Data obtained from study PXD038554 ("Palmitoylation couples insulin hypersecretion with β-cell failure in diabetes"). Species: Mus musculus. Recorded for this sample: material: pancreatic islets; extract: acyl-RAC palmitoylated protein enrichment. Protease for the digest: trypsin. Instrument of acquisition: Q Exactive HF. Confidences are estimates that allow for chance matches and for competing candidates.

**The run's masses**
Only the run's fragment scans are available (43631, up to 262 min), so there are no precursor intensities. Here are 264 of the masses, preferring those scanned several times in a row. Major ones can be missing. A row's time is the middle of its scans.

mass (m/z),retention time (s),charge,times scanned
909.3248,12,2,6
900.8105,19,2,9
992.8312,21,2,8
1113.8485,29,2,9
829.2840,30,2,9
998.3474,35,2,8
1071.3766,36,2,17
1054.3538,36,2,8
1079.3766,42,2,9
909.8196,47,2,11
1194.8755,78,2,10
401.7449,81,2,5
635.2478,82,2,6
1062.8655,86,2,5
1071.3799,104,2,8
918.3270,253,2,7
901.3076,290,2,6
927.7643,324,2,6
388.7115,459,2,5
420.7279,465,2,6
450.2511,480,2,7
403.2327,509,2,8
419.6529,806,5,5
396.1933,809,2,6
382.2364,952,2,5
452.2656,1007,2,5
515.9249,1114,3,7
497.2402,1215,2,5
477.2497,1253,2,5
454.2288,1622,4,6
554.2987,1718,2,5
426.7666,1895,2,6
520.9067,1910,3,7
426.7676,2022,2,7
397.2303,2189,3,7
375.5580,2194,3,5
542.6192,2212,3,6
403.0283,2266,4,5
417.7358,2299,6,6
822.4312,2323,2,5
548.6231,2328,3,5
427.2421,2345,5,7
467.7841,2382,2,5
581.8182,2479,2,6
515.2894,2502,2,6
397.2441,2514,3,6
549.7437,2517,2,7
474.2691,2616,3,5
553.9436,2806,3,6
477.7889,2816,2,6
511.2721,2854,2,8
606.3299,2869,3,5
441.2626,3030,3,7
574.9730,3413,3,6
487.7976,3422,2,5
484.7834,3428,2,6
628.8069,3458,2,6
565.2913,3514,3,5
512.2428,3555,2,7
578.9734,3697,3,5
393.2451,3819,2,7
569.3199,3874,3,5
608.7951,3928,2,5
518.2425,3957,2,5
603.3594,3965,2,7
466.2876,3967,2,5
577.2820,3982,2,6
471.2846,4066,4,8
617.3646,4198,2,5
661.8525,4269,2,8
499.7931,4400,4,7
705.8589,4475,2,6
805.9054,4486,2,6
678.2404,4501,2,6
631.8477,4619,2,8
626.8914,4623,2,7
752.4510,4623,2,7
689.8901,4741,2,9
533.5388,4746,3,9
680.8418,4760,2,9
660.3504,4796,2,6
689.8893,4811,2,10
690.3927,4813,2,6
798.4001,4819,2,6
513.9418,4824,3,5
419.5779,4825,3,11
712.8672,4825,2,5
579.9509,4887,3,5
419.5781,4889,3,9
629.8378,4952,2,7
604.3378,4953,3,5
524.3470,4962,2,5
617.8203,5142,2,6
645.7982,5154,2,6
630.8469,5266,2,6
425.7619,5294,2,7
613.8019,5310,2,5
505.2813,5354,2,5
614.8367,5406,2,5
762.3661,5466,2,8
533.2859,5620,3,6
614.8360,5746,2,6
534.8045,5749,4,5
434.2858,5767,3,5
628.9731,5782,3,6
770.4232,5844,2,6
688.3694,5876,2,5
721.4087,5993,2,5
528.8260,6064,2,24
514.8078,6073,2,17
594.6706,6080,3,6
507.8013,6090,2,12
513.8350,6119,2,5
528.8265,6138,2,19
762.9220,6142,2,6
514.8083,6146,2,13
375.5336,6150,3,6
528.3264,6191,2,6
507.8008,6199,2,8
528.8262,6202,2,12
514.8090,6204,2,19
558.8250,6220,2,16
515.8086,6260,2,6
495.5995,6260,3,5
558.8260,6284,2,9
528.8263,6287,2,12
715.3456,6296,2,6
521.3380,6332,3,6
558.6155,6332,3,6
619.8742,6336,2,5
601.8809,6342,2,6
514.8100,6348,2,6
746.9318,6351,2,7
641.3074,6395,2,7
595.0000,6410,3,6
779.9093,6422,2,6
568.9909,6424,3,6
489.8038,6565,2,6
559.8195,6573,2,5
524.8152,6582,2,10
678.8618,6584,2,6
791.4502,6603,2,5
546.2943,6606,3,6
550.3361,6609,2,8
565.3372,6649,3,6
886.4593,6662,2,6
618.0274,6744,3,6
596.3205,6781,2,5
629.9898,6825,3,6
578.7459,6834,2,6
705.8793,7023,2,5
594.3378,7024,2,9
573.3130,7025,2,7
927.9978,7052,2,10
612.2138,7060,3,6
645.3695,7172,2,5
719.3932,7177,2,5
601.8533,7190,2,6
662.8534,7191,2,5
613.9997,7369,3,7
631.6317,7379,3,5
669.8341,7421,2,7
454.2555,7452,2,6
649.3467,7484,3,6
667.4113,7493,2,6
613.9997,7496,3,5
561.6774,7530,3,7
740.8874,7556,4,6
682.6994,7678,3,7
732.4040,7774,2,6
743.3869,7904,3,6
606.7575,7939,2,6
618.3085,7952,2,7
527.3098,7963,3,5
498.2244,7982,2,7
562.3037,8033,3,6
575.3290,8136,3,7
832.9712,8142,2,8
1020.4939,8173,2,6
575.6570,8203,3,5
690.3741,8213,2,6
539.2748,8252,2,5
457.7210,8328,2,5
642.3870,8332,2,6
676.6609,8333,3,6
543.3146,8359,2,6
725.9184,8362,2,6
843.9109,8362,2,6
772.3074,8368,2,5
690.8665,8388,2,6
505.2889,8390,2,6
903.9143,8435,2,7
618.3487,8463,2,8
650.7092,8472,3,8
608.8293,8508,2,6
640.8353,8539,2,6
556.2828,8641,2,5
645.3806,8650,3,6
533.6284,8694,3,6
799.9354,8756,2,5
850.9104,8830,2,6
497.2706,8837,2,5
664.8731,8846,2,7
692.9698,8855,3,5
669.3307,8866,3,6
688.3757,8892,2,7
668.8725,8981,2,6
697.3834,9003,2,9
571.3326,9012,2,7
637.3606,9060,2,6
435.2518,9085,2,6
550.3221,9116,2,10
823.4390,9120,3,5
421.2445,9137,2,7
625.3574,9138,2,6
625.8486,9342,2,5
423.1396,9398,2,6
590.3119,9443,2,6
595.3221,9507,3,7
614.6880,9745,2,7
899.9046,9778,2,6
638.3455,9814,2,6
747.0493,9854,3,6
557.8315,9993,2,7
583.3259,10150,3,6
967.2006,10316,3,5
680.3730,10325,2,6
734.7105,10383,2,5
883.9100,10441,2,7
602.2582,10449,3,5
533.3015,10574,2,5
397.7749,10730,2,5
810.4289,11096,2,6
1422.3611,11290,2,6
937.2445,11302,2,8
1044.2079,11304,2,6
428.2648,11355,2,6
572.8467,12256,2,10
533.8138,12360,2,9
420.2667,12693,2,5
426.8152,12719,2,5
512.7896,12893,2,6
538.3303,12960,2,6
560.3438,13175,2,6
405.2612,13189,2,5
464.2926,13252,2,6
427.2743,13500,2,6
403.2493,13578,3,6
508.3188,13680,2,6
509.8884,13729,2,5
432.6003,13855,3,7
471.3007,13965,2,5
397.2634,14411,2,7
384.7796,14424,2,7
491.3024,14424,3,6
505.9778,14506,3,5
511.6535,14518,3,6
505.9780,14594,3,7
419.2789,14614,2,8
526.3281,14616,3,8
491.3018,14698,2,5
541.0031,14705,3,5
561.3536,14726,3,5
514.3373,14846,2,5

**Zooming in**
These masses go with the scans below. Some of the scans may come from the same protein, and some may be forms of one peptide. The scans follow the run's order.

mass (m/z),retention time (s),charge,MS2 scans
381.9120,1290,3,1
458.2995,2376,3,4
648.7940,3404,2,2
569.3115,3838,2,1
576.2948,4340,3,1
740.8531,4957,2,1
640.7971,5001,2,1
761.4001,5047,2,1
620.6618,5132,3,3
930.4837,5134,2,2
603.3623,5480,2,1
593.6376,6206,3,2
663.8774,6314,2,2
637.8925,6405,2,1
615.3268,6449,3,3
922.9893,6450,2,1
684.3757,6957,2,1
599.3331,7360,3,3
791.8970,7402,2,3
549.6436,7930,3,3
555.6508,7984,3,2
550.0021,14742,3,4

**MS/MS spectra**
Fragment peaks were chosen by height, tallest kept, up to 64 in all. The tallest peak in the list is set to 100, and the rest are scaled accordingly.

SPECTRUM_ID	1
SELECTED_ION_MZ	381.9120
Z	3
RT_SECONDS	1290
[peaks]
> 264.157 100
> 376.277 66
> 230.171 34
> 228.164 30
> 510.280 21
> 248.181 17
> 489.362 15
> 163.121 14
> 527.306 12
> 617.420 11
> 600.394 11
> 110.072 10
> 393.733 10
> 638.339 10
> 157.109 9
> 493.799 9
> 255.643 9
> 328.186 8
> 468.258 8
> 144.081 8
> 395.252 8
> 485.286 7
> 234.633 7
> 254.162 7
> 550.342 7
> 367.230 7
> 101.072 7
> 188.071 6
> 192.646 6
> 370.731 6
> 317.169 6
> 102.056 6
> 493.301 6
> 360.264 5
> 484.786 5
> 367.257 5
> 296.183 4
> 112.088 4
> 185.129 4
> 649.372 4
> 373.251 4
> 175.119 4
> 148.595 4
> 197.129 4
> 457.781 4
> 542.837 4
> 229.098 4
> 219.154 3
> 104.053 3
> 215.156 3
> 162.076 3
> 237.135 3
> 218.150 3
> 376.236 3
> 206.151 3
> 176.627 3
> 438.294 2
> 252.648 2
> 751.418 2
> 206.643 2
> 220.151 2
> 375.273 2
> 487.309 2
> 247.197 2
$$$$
Proposed peptides:
- RRVDQLK[TMT6plex]	near certain, 98%
What each peak is: b4(2+) at 264.157, y1 at 376.277, whole tag at 230.171, b4-NH3 at 510.280, y2 at 489.362, b4 at 527.306, y3 at 617.420, y3-NH3 at 600.394, b5-NH3 at 638.339, b2(2+) at 157.109, b4-NH3(2+) at 255.643, b5(2+) at 328.186, b3-NH3 at 395.252, immonium Q at 101.072, b2-NH3 at 296.183, immonium R-NH3 at 112.088, b2-NH3(2+) at 148.595, precursor-NH3(3+) at 376.236, b6-NH3 at 751.418, b3(2+) at 206.643

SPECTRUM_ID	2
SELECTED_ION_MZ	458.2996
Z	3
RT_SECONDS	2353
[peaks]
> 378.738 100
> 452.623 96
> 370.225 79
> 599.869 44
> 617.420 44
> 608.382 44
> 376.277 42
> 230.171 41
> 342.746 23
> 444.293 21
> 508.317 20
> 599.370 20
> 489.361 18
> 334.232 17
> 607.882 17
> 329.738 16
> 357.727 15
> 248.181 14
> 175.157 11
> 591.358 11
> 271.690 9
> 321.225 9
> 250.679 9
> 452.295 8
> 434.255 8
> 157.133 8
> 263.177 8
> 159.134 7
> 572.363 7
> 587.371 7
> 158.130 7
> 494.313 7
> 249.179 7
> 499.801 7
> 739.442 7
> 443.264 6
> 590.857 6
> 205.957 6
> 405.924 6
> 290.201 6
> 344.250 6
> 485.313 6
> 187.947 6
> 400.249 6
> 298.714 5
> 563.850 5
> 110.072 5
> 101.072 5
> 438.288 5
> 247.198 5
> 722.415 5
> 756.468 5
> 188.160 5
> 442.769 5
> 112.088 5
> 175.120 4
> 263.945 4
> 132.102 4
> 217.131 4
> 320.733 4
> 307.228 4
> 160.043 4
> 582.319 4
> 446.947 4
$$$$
Compared with scan 1, this peptide measures about 229.16 Da heavier. The peaks in common include scan 1's y1, y2 and y3. Moved by the same mass, divided by the ion's charge: scan 1's b2(2+) to 271.690, b3(2+) to 321.225, b4 to 756.468, b4(2+) to 378.738, b5(2+) to 442.769.
Proposed peptides:
- [TMT6plex]-RRVDQLK[TMT6plex]	near certain, 99%
What each peak is: b4(2+) at 378.738, precursor-NH3(3+) at 452.623, b4-NH3(2+) at 370.225, y3 at 617.420, y1 at 376.277, whole tag at 230.171, y2 at 489.361, b2(2+) at 271.690, b3(2+) at 321.225, precursor-H2O(3+) at 452.295, b5-NH3(2+) at 434.255, b2-NH3(2+) at 263.177, y6(2+) at 494.313, b4-NH3 at 739.442, immonium Q at 101.072, b4 at 756.468, b5(2+) at 442.769, immonium R-NH3 at 112.088

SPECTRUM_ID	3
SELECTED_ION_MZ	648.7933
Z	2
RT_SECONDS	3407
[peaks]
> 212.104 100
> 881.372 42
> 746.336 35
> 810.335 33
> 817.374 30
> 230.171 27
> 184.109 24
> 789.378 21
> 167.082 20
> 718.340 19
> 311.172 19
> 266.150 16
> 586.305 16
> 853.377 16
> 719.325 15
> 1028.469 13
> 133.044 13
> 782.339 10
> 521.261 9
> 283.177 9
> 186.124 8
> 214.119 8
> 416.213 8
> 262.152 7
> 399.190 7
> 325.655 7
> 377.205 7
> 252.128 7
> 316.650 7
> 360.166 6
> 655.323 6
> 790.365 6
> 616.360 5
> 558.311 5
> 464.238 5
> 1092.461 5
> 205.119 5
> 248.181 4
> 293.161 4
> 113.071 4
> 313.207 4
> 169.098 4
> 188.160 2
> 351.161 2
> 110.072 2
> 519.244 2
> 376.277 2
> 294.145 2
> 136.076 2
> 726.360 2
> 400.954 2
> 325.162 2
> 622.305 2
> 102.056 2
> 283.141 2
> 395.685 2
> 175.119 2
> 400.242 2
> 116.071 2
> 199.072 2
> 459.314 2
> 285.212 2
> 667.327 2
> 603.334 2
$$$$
Proposed peptides:
- [TMT6plex]-M[Oxidation]SGEC[Carbamidomethyl]APNVS	near certain, 99%
What each peak is: b6 at 881.372, b5-CH4SO at 746.336, b5 at 810.335, b6-CH4SO at 817.374, whole tag at 230.171, b4-CH4SO at 586.305, a6 at 853.377, b8-CH4SO at 1028.469, immonium C(cam) at 133.044, a5 at 782.339, b3 at 521.261, y4 at 416.213, y4-NH3 at 399.190, b1 at 377.205, b2 at 464.238, b8 at 1092.461, y2 at 205.119, immonium E at 102.056, b2-CH4SO at 400.242

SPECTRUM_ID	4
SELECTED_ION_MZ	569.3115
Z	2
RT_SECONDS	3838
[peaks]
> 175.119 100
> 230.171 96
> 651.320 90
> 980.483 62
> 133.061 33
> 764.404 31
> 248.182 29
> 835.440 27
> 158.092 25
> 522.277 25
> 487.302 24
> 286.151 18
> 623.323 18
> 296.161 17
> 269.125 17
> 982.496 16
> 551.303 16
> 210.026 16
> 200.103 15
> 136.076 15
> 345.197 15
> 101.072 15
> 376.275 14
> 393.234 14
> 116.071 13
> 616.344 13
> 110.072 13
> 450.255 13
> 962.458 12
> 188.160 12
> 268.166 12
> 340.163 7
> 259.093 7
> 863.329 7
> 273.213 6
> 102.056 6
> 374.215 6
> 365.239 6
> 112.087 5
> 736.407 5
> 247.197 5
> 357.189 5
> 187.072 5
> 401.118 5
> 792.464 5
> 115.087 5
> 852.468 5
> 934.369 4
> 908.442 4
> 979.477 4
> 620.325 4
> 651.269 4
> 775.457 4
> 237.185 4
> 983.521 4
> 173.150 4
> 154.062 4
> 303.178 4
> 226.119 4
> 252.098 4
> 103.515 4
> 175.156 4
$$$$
Proposed peptides:
- [TMT6plex]-YEEIAQR	near certain, 99%
What each peak is: y1 at 175.119, whole tag at 230.171, b3 at 651.320, b4 at 764.404, b5 at 835.440, y1-NH3 at 158.092, b2 at 522.277, y4 at 487.302, y2-NH3 at 286.151, a3 at 623.323, AQ internal at 200.103, immonium Y at 136.076, immonium Q at 101.072, b1 at 393.234, y5 at 616.344, EE internal at 259.093, immonium E at 102.056, y3 at 374.215, a1 at 365.239, immonium R-NH3 at 112.087, a4 at 736.407, y3-NH3 at 357.189, y2 at 303.178

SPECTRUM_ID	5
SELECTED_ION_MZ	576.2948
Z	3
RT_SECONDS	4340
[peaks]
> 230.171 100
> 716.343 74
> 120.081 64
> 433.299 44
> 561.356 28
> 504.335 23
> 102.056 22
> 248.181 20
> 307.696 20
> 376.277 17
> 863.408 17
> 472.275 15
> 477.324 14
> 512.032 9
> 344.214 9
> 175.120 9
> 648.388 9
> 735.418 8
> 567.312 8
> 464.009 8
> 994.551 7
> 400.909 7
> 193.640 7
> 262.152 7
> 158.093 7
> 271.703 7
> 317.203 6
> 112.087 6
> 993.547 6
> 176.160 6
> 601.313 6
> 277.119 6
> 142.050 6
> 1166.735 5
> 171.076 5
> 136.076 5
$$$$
Proposed peptides:
- [TMT6plex]-GGQEDFESSGAGK[TMT6plex]	near certain, 99%
What each peak is: whole tag at 230.171, b5 at 716.343, immonium F at 120.081, y2 at 433.299, y4 at 561.356, y3 at 504.335, immonium E at 102.056, y1 at 376.277, b6 at 863.408, b3 at 472.275, b2 at 344.214, y5 at 648.388, y6 at 735.418, b4 at 601.313, FE internal at 277.119

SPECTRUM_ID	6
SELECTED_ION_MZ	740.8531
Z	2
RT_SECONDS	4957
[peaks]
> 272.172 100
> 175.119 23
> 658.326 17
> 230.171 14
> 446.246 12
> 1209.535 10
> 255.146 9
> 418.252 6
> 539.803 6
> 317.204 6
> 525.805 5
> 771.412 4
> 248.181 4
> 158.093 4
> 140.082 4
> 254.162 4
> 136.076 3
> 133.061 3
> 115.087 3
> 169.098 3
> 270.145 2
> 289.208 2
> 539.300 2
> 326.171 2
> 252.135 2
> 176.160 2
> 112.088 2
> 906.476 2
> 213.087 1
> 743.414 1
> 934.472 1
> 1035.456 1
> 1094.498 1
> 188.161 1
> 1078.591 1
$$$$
Proposed peptides:
- [TMT6plex]-SEPDLYC[Carbamidomethyl]DPR	near certain, 99%
What each peak is: y2 at 272.172, y1 at 175.119, b4 at 658.326, whole tag at 230.171, b2 at 446.246, b8 at 1209.535, y2-NH3 at 255.146, a2 at 418.252, b1 at 317.204, b5 at 771.412, y1-NH3 at 158.093, y2-H2O at 254.162, immonium Y at 136.076, a1 at 289.208, PDL internal at 326.171, immonium R-NH3 at 112.088, a6 at 906.476, PD internal at 213.087, a5 at 743.414, b6 at 934.472, y8 at 1035.456, b7 at 1094.498

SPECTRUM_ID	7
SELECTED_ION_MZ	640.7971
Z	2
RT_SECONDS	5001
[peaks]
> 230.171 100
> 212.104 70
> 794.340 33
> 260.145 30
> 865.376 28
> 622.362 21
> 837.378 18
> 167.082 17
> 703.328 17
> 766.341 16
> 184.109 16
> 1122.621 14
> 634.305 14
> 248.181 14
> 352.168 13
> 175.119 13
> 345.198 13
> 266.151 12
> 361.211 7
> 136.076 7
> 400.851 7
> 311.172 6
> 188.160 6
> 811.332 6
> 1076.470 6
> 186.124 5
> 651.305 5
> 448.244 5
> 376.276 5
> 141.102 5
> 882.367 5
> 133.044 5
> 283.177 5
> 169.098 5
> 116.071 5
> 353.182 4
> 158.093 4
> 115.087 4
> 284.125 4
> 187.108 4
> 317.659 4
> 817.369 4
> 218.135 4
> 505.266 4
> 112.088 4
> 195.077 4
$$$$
Relative to scan 3, this peptide measures about 15.99 Da lighter. Moved by the same mass: that scan's b1 to 361.211, b2 to 448.244, b3 to 505.266, b5 to 794.340, b6 to 865.376.
Proposed peptides:
- [TMT6plex]-MSGEC[Carbamidomethyl]APNVS	near certain, 99%
What each peak is: whole tag at 230.171, b5 at 794.340, b6 at 865.376, a6 at 837.378, a5 at 766.341, b4 at 634.305, b1 at 361.211, b8 at 1076.470, b2 at 448.244, immonium C(cam) at 133.044, y2-H2O at 187.108, b3 at 505.266

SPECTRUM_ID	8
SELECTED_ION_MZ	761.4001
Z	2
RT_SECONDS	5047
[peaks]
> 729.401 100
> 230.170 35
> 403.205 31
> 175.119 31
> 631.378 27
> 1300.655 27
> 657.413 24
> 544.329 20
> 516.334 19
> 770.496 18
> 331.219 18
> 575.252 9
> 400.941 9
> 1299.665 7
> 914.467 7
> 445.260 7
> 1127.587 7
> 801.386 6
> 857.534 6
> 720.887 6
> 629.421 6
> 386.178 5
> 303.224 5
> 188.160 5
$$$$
Proposed peptides:
- [TMT6plex]-TNVILSM[Oxidation]DNNR	near certain, 99%
What each peak is: precursor-CH4SO(2+) at 729.401, whole tag at 230.170, y3 at 403.205, y1 at 175.119, b4 at 657.413, b3 at 544.329, a3 at 516.334, b5 at 770.496, b1 at 331.219, y8-CH4SO at 914.467, b2 at 445.260, y10-CH4SO at 1127.587, y7-CH4SO at 801.386, b6 at 857.534, a4 at 629.421, y3-NH3 at 386.178, a1 at 303.224

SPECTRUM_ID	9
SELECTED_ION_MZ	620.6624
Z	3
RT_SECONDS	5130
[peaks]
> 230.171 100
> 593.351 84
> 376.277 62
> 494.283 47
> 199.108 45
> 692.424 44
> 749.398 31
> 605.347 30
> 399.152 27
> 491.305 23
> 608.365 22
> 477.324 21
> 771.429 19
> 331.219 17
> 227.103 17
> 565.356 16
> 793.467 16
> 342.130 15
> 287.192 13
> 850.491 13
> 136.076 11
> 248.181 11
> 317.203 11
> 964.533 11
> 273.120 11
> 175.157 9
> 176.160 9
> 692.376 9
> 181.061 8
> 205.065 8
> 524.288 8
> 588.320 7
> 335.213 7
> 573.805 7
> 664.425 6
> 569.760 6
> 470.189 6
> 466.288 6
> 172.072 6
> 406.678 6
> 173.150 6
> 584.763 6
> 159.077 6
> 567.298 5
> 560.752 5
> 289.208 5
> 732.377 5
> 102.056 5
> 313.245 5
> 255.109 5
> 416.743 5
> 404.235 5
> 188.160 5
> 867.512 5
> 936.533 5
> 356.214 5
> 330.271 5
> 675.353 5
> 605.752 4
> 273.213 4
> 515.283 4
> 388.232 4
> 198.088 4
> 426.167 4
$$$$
Proposed peptides:
- [TMT6plex]-TYVVTGNM[Oxidation]GSNDK[TMT6plex]	near certain, 99%
What each peak is: whole tag at 230.171, b3 at 593.351, y1 at 376.277, b2 at 494.283, b4 at 692.424, y5 at 749.398, y3 at 605.347, y2 at 491.305, b1 at 331.219, a3 at 565.356, b5 at 793.467, b6 at 850.491, immonium Y at 136.076, b7 at 964.533, TGN internal at 273.120, y4 at 692.376, M[Oxidation]G internal at 205.065, y3-NH3 at 588.320, a4 at 664.425, a2 at 466.288, GN internal at 172.072, TG internal at 159.077, y5-NH3 at 732.377, TGN-H2O internal at 255.109, a7 at 936.533, y4-NH3 at 675.353

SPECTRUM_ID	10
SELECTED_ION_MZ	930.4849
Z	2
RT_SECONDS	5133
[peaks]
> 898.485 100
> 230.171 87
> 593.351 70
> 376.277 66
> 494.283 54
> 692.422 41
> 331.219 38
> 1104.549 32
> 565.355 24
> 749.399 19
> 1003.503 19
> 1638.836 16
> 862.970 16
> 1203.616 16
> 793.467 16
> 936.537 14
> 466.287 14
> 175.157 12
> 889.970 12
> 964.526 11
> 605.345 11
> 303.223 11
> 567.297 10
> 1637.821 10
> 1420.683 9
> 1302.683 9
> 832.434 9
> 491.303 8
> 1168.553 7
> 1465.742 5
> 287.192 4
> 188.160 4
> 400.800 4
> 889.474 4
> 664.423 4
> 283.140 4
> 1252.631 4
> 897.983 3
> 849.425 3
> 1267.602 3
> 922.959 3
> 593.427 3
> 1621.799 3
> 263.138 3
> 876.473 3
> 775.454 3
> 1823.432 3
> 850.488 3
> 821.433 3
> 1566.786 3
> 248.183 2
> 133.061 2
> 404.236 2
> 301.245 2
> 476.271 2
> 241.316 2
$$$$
The same neutral mass as scan 9, at another charge and at about the same time. Recurring here: that scan's b4, b5, b6, b7, y1, y2, y3 and y5.
Proposed peptides:
- [TMT6plex]-TYVVTGNM[Oxidation]GSNDK[TMT6plex]	near certain, 99%
What each peak is: precursor-CH4SO(2+) at 898.485, whole tag at 230.171, b3 at 593.351, y1 at 376.277, b2 at 494.283, b4 at 692.422, b1 at 331.219, y9-CH4SO at 1104.549, a3 at 565.355, y5 at 749.399, y8-CH4SO at 1003.503, y10-CH4SO at 1203.616, b5 at 793.467, a7 at 936.537, a2 at 466.287, b7 at 964.526, y3 at 605.345, a1 at 303.223, b12-CH4SO at 1420.683, y11-CH4SO at 1302.683, y6-CH4SO at 832.434, y2 at 491.303, y9 at 1168.553, y12-CH4SO at 1465.742, a4 at 664.423, YV internal at 263.138, b5-H2O at 775.454, b6 at 850.488, b2-H2O at 476.271

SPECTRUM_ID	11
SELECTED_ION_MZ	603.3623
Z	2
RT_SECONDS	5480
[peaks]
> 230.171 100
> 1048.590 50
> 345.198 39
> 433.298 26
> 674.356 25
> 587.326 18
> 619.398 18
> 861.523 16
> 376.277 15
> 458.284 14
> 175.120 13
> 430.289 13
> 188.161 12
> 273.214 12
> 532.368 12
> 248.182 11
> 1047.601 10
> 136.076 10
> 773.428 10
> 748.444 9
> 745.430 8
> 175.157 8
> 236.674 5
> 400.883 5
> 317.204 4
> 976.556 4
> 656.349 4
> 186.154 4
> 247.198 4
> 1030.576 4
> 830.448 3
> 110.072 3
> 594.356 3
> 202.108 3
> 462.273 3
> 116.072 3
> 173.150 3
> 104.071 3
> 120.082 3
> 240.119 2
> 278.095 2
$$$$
Proposed peptides:
- [TMT6plex]-DLESVGK[TMT6plex]	near certain, 99%
What each peak is: whole tag at 230.171, b1 at 345.198, y2 at 433.298, b4 at 674.356, b3 at 587.326, y4 at 619.398, y6 at 861.523, y1 at 376.277, b2 at 458.284, a2 at 430.289, y3 at 532.368, b5 at 773.428, y5 at 748.444, a5 at 745.430, a1 at 317.204, b4-H2O at 656.349, b6 at 830.448, precursor-H2O(2+) at 594.356

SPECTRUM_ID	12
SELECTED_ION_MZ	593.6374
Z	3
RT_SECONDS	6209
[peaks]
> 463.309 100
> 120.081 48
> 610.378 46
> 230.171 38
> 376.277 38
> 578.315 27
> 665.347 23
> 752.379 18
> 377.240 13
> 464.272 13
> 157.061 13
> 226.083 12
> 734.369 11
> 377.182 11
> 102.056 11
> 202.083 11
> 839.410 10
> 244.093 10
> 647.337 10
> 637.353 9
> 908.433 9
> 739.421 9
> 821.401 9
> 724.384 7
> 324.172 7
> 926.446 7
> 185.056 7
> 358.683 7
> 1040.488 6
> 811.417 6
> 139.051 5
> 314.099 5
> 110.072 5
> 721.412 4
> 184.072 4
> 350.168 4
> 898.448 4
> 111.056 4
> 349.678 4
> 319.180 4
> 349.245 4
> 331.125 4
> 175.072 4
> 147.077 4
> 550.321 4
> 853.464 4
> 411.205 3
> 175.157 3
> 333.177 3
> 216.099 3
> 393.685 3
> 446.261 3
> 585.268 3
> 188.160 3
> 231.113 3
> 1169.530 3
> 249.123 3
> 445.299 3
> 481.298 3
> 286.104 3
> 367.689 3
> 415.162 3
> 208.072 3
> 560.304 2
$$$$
Proposed peptides:
- [TMT6plex]-FSNSSSSNEFSK[TMT6plex]	near certain, 99%
What each peak is: y2 at 463.309, immonium F at 120.081, y3 at 610.378, whole tag at 230.171, y1 at 376.277, b3 at 578.315, b4 at 665.347, b5 at 752.379, b1 at 377.240, b2 at 464.272, SS-H2O internal at 157.061, NE-H2O internal at 226.083, b5-H2O at 734.369, immonium E at 102.056, SN internal at 202.083, b6 at 839.410, NE internal at 244.093, b4-H2O at 647.337, a4 at 637.353, b7-H2O at 908.433, y4 at 739.421, b6-H2O at 821.401, a5 at 724.384, b7 at 926.446, b8 at 1040.488, a6 at 811.417, y4-H2O at 721.412, SN-H2O internal at 184.072, a7 at 898.448, a1 at 349.245, SNE internal at 331.125, SS internal at 175.072, SS-CO internal at 147.077, a3 at 550.321, y5 at 853.464, NE-CO internal at 216.099, b2-H2O at 446.261, b9 at 1169.530, y2-H2O at 445.299, b3-H2O at 560.304

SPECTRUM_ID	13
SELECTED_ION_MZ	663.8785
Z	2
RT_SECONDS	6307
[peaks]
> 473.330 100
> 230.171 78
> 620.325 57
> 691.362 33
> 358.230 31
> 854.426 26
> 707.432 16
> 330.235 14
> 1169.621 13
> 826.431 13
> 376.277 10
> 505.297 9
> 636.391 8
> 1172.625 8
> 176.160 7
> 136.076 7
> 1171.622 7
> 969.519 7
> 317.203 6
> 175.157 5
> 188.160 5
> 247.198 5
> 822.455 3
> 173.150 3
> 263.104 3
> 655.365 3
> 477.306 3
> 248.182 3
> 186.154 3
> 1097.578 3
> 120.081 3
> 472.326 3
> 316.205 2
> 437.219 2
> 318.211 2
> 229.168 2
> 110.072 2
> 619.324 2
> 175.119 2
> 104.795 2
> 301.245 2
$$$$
Proposed peptides:
- [TMT6plex]-QFDAYPK[TMT6plex]	near certain, 99%
What each peak is: y2 at 473.330, whole tag at 230.171, b3 at 620.325, b4 at 691.362, b1 at 358.230, b5 at 854.426, y4 at 707.432, a1 at 330.235, a5 at 826.431, y1 at 376.277, b2 at 505.297, y3 at 636.391, immonium Y at 136.076, y6 at 969.519, y5 at 822.455, FD internal at 263.104, precursor-NH3(2+) at 655.365, a2 at 477.306, immonium F at 120.081

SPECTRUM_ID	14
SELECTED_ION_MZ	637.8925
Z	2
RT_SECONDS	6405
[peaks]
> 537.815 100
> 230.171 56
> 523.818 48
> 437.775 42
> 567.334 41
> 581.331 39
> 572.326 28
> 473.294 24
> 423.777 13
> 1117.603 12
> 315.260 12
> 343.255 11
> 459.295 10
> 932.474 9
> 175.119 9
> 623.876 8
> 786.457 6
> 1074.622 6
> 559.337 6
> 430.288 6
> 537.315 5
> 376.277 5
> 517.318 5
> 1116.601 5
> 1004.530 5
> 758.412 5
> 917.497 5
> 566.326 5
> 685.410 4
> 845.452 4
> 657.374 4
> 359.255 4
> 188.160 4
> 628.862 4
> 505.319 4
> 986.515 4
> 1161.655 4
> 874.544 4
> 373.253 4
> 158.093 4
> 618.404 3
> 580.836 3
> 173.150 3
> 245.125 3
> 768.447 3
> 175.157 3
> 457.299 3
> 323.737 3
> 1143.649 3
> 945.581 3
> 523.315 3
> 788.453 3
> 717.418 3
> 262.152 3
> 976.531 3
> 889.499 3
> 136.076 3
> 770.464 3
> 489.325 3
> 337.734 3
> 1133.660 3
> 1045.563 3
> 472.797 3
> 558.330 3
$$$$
Proposed peptides:
- [TMT6plex]-INAEIEK[TMT6plex]	long shot, 35%
- none of these	likely, 65%
What each peak is: whole tag at 230.171, a1 at 315.260, b1 at 343.255, y1 at 376.277, b4 at 657.374, y2 at 505.319, y3 at 618.404, b2 at 457.299, b5 at 770.464
Likely interfering peptide: [TMT6plex]-LSSPATLNSR/2 at m/z 637.87, with y1 at 175.119, y2 at 262.152, b2 at 430.288, b3 at 517.318, b5 at 685.410, b6 at 786.457, y8 at 845.452

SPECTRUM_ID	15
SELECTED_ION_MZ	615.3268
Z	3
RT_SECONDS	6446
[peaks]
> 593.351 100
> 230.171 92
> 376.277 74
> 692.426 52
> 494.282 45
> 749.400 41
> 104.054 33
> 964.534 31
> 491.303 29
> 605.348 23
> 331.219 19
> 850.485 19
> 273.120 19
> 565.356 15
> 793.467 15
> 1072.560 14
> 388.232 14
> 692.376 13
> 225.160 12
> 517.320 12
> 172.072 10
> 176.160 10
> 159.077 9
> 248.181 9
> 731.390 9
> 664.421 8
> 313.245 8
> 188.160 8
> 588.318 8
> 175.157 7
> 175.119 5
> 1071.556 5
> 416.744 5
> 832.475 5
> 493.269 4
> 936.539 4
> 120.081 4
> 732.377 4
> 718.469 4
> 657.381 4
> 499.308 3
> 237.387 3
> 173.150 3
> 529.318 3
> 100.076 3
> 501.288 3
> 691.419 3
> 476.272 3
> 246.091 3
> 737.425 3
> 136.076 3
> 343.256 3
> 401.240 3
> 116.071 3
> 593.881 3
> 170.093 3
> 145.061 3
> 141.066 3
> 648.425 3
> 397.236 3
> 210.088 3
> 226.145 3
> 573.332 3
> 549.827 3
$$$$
Against scan 10, the neutral mass is about 16.00 Da lighter. Recurring here: that scan's b4, b5, b6, b7, y1, y2, y3 and y5.
Proposed peptides:
- [TMT6plex]-TYVVTGNMGSNDK[TMT6plex]	near certain, 99%
What each peak is: b3 at 593.351, whole tag at 230.171, y1 at 376.277, b4 at 692.426, b2 at 494.282, y5 at 749.400, immonium M at 104.054, b7 at 964.534, y2 at 491.303, y3 at 605.348, b1 at 331.219, b6 at 850.485, TGN internal at 273.120, a3 at 565.356, b5 at 793.467, y4 at 692.376, GN internal at 172.072, TG internal at 159.077, y5-H2O at 731.390, a4 at 664.421, y3-NH3 at 588.318, b6-H2O at 832.475, a7 at 936.539, y5-NH3 at 732.377, b2-H2O at 476.272, NM internal at 246.091, immonium Y at 136.076, GS internal at 145.061, TG-H2O internal at 141.066

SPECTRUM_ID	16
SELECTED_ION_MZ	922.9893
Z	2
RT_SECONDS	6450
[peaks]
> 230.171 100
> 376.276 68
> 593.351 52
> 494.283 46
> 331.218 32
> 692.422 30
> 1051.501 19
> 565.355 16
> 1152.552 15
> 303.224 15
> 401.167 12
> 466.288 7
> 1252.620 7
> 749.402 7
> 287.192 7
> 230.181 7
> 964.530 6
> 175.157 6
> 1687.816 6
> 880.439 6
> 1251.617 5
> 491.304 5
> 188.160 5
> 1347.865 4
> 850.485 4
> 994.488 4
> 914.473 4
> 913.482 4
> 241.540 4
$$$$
Proposed peptides:
- [TMT6plex]-TYVVTGNMGSNDK[TMT6plex] via the M+1 peak	near certain, 99%
What each peak is: whole tag at 230.171, y1 at 376.276, b3 at 593.351, b2 at 494.283, b1 at 331.218, b4 at 692.422, y8 at 1051.501, a3 at 565.355, y9 at 1152.552, a1 at 303.224, a2 at 466.288, y10 M+1 at 1252.620, y5 at 749.402, b7 at 964.530, y6 at 880.439, y10 at 1251.617, y2 at 491.304, b6 at 850.485, y7 at 994.488, precursor-H2O(2+) at 913.482

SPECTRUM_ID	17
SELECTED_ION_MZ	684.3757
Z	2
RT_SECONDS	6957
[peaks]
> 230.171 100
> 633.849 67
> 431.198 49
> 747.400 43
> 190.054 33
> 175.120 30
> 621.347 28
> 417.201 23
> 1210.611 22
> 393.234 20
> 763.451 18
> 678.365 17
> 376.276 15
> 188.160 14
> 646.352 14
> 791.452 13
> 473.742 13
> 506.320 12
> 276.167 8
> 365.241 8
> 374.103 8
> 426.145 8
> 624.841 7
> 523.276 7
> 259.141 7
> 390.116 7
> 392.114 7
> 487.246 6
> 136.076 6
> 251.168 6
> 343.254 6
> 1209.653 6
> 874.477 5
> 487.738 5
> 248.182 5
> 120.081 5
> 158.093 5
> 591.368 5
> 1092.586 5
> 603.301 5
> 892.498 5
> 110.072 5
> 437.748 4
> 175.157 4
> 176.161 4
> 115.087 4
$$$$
Proposed peptides:
- [TMT6plex]-YLDGLTAERT	near certain, 99%
What each peak is: whole tag at 230.171, y7 at 747.400, b3 at 621.347, b1 at 393.234, b4 at 678.365, b5 at 791.452, b2 at 506.320, y2 at 276.167, a1 at 365.241, b9(2+) at 624.841, y2-NH3 at 259.141, immonium Y at 136.076, b8 at 1092.586, b6 at 892.498

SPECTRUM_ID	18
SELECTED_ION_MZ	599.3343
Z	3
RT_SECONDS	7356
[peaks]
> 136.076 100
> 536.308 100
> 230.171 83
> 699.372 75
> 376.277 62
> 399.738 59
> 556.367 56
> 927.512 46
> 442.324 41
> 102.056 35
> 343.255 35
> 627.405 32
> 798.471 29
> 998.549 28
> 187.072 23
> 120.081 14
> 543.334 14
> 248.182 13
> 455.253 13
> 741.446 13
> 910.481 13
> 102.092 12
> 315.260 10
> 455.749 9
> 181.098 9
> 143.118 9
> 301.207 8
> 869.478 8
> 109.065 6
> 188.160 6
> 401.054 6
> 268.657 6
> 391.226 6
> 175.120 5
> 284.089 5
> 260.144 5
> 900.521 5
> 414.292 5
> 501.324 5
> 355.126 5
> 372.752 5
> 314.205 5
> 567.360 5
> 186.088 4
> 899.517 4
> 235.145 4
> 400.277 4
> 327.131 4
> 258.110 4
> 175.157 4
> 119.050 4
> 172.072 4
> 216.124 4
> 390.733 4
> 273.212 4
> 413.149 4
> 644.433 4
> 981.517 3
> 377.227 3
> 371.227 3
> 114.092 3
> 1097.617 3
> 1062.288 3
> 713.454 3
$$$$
Proposed peptides:
- [TMT6plex]-LVNANGEAVYC[Carbamidomethyl]K[TMT6plex]	near certain, 99%
What each peak is: immonium Y at 136.076, y2 at 536.308, whole tag at 230.171, y3 at 699.372, y1 at 376.277, b3 at 556.367, b7 at 927.512, b2 at 442.324, immonium E at 102.056, b1 at 343.255, b4 at 627.405, b6 at 798.471, b8 at 998.549, GE internal at 187.072, b5 at 741.446, b7-NH3 at 910.481, a1 at 315.260, y5 at 869.478, y2(2+) at 268.657, y2-NH3(2+) at 260.144, NA internal at 186.088, a7 at 899.517, GEA internal at 258.110, NG internal at 172.072, b8-NH3 at 981.517, b9 at 1097.617, a5 at 713.454

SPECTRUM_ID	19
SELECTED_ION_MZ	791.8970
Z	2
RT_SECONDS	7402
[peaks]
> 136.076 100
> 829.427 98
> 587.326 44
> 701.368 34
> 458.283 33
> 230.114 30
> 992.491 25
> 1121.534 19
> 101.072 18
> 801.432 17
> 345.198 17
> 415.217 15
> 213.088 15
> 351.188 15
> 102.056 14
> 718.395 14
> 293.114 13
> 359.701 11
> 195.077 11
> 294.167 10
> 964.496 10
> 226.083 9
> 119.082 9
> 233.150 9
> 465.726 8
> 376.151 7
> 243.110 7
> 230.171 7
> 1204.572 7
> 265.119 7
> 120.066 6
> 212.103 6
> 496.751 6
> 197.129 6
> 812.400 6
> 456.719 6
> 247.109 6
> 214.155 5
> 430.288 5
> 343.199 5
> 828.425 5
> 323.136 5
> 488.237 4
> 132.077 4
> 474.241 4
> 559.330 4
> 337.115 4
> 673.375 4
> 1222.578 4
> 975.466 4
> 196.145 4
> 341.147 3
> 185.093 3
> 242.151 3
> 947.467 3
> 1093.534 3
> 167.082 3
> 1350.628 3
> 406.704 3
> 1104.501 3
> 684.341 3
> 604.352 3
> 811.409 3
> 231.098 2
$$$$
Proposed peptides:
- [TMT6plex]-DIENQYETQIT	near certain, 99%
What each peak is: immonium Y at 136.076, b5 at 829.427, b3 at 587.326, b4 at 701.368, b2 at 458.283, TQ internal at 230.114, b6 at 992.491, b7 at 1121.534, immonium Q at 101.072, a5 at 801.432, b1 at 345.198, ET-H2O internal at 213.088, y1-H2O at 102.056, YE internal at 293.114, a6 at 964.496, y2 at 233.150, NQ internal at 243.110, whole tag at 230.171, b8-H2O at 1204.572, YE-CO internal at 265.119, y1 at 120.066, TQ-H2O internal at 212.103, b5-NH3 at 812.400, QI-CO internal at 214.155, a2 at 430.288, y3-H2O at 343.199, a3 at 559.330, a4 at 673.375, b8 at 1222.578, b6-NH3 at 975.466, QI internal at 242.151, a7 at 1093.534, b7-NH3 at 1104.501, b4-NH3 at 684.341, b5-H2O at 811.409, ET internal at 231.098

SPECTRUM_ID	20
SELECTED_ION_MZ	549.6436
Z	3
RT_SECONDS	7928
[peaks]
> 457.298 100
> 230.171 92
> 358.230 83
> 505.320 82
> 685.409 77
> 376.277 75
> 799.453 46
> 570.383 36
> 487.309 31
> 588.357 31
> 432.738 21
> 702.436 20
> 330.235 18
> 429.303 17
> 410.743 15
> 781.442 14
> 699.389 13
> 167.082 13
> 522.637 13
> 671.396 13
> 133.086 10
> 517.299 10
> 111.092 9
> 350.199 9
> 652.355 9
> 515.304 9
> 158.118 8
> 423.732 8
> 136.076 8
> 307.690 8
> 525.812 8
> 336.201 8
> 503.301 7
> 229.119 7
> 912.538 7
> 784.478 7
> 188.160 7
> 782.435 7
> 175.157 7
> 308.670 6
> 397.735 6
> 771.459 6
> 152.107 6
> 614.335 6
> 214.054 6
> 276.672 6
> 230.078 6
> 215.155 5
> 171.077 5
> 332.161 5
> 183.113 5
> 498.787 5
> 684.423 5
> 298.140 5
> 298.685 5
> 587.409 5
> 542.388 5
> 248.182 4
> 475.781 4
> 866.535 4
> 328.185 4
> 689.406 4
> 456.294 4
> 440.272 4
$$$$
Proposed peptides: unidentified

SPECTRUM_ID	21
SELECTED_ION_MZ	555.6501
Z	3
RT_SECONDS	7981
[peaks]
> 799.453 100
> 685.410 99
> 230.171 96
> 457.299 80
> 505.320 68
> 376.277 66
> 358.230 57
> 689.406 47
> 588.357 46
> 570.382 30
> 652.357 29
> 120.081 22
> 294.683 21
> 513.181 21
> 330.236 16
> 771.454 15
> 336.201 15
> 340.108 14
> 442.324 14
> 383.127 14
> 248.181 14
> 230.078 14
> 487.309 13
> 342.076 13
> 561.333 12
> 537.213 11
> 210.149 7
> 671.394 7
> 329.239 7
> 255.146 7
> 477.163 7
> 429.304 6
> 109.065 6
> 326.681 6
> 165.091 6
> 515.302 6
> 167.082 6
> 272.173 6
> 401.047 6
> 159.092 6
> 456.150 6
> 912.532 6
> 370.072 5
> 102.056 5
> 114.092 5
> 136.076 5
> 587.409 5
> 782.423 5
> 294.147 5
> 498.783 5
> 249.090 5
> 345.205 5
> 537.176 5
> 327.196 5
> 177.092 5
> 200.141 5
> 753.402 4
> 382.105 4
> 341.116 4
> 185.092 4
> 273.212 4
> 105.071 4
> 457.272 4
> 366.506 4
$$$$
Proposed peptides:
- [TMT6plex]-QVLDNLTM[Oxidation]EK[TMT6plex]	near certain, 99%
What each peak is: b5 at 799.453, b4 at 685.410, whole tag at 230.171, b2 at 457.299, y2 at 505.320, y1 at 376.277, b1 at 358.230, y4-CH4SO at 689.406, y3-CH4SO at 588.357, b3 at 570.382, y3 at 652.357, y3-CH4SO(2+) at 294.683, a1 at 330.236, a5 at 771.454, DN internal at 230.078, y2-H2O at 487.309, a2 at 429.304, y3(2+) at 326.681, b6 at 912.532, immonium E at 102.056, b5-NH3 at 782.423, TM[Oxidation] internal at 249.090, y4 at 753.402

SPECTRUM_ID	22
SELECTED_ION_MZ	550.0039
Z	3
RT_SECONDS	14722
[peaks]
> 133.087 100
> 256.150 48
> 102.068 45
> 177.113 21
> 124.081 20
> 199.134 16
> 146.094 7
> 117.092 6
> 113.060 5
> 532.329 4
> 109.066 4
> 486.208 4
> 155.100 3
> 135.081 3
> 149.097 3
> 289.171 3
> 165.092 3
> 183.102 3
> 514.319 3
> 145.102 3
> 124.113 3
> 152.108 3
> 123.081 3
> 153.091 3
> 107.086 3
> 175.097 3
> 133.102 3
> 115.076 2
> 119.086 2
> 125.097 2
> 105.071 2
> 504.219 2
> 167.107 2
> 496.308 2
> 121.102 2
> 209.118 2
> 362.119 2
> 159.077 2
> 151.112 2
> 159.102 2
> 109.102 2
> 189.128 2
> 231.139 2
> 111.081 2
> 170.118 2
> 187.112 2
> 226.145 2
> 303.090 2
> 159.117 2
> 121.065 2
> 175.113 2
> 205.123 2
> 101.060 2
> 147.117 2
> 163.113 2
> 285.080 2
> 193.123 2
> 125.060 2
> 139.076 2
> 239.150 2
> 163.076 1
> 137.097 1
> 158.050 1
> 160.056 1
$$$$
Proposed peptides: unknown

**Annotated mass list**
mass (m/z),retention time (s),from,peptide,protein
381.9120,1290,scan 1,RRVDQLK[TMT6plex],-
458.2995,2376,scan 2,[TMT6plex]-RRVDQLK[TMT6plex],-
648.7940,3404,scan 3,[TMT6plex]-M[Oxidation]SGEC[Carbamidomethyl]APNVS,-
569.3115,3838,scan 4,[TMT6plex]-YEEIAQR,-
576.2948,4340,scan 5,[TMT6plex]-GGQEDFESSGAGK[TMT6plex],-
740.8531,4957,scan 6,[TMT6plex]-SEPDLYC[Carbamidomethyl]DPR,-
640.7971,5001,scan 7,[TMT6plex]-MSGEC[Carbamidomethyl]APNVS,-
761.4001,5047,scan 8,[TMT6plex]-TNVILSM[Oxidation]DNNR,-
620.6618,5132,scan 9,[TMT6plex]-TYVVTGNM[Oxidation]GSNDK[TMT6plex],-
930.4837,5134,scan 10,[TMT6plex]-TYVVTGNM[Oxidation]GSNDK[TMT6plex],-
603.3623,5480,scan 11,[TMT6plex]-DLESVGK[TMT6plex],-
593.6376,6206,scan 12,[TMT6plex]-FSNSSSSNEFSK[TMT6plex],-
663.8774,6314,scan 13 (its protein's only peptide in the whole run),[TMT6plex]-QFDAYPK[TMT6plex],Ergic3 (rests on one peptide)
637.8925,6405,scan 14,[TMT6plex]-INAEIEK[TMT6plex] (only a guess),"Gna11, if the peptide is right"
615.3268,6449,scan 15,[TMT6plex]-TYVVTGNMGSNDK[TMT6plex],-
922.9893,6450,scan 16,[TMT6plex]-TYVVTGNMGSNDK[TMT6plex] via the M+1 peak,-
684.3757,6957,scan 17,[TMT6plex]-YLDGLTAERT,-
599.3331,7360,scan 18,[TMT6plex]-LVNANGEAVYC[Carbamidomethyl]K[TMT6plex],-
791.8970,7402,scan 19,[TMT6plex]-DIENQYETQIT,-
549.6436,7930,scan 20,not assigned,-
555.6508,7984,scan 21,[TMT6plex]-QVLDNLTM[Oxidation]EK[TMT6plex],-
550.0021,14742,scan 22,"probably an ethoxylated polymer, one of a series 44.026 Da apart in neutral mass",-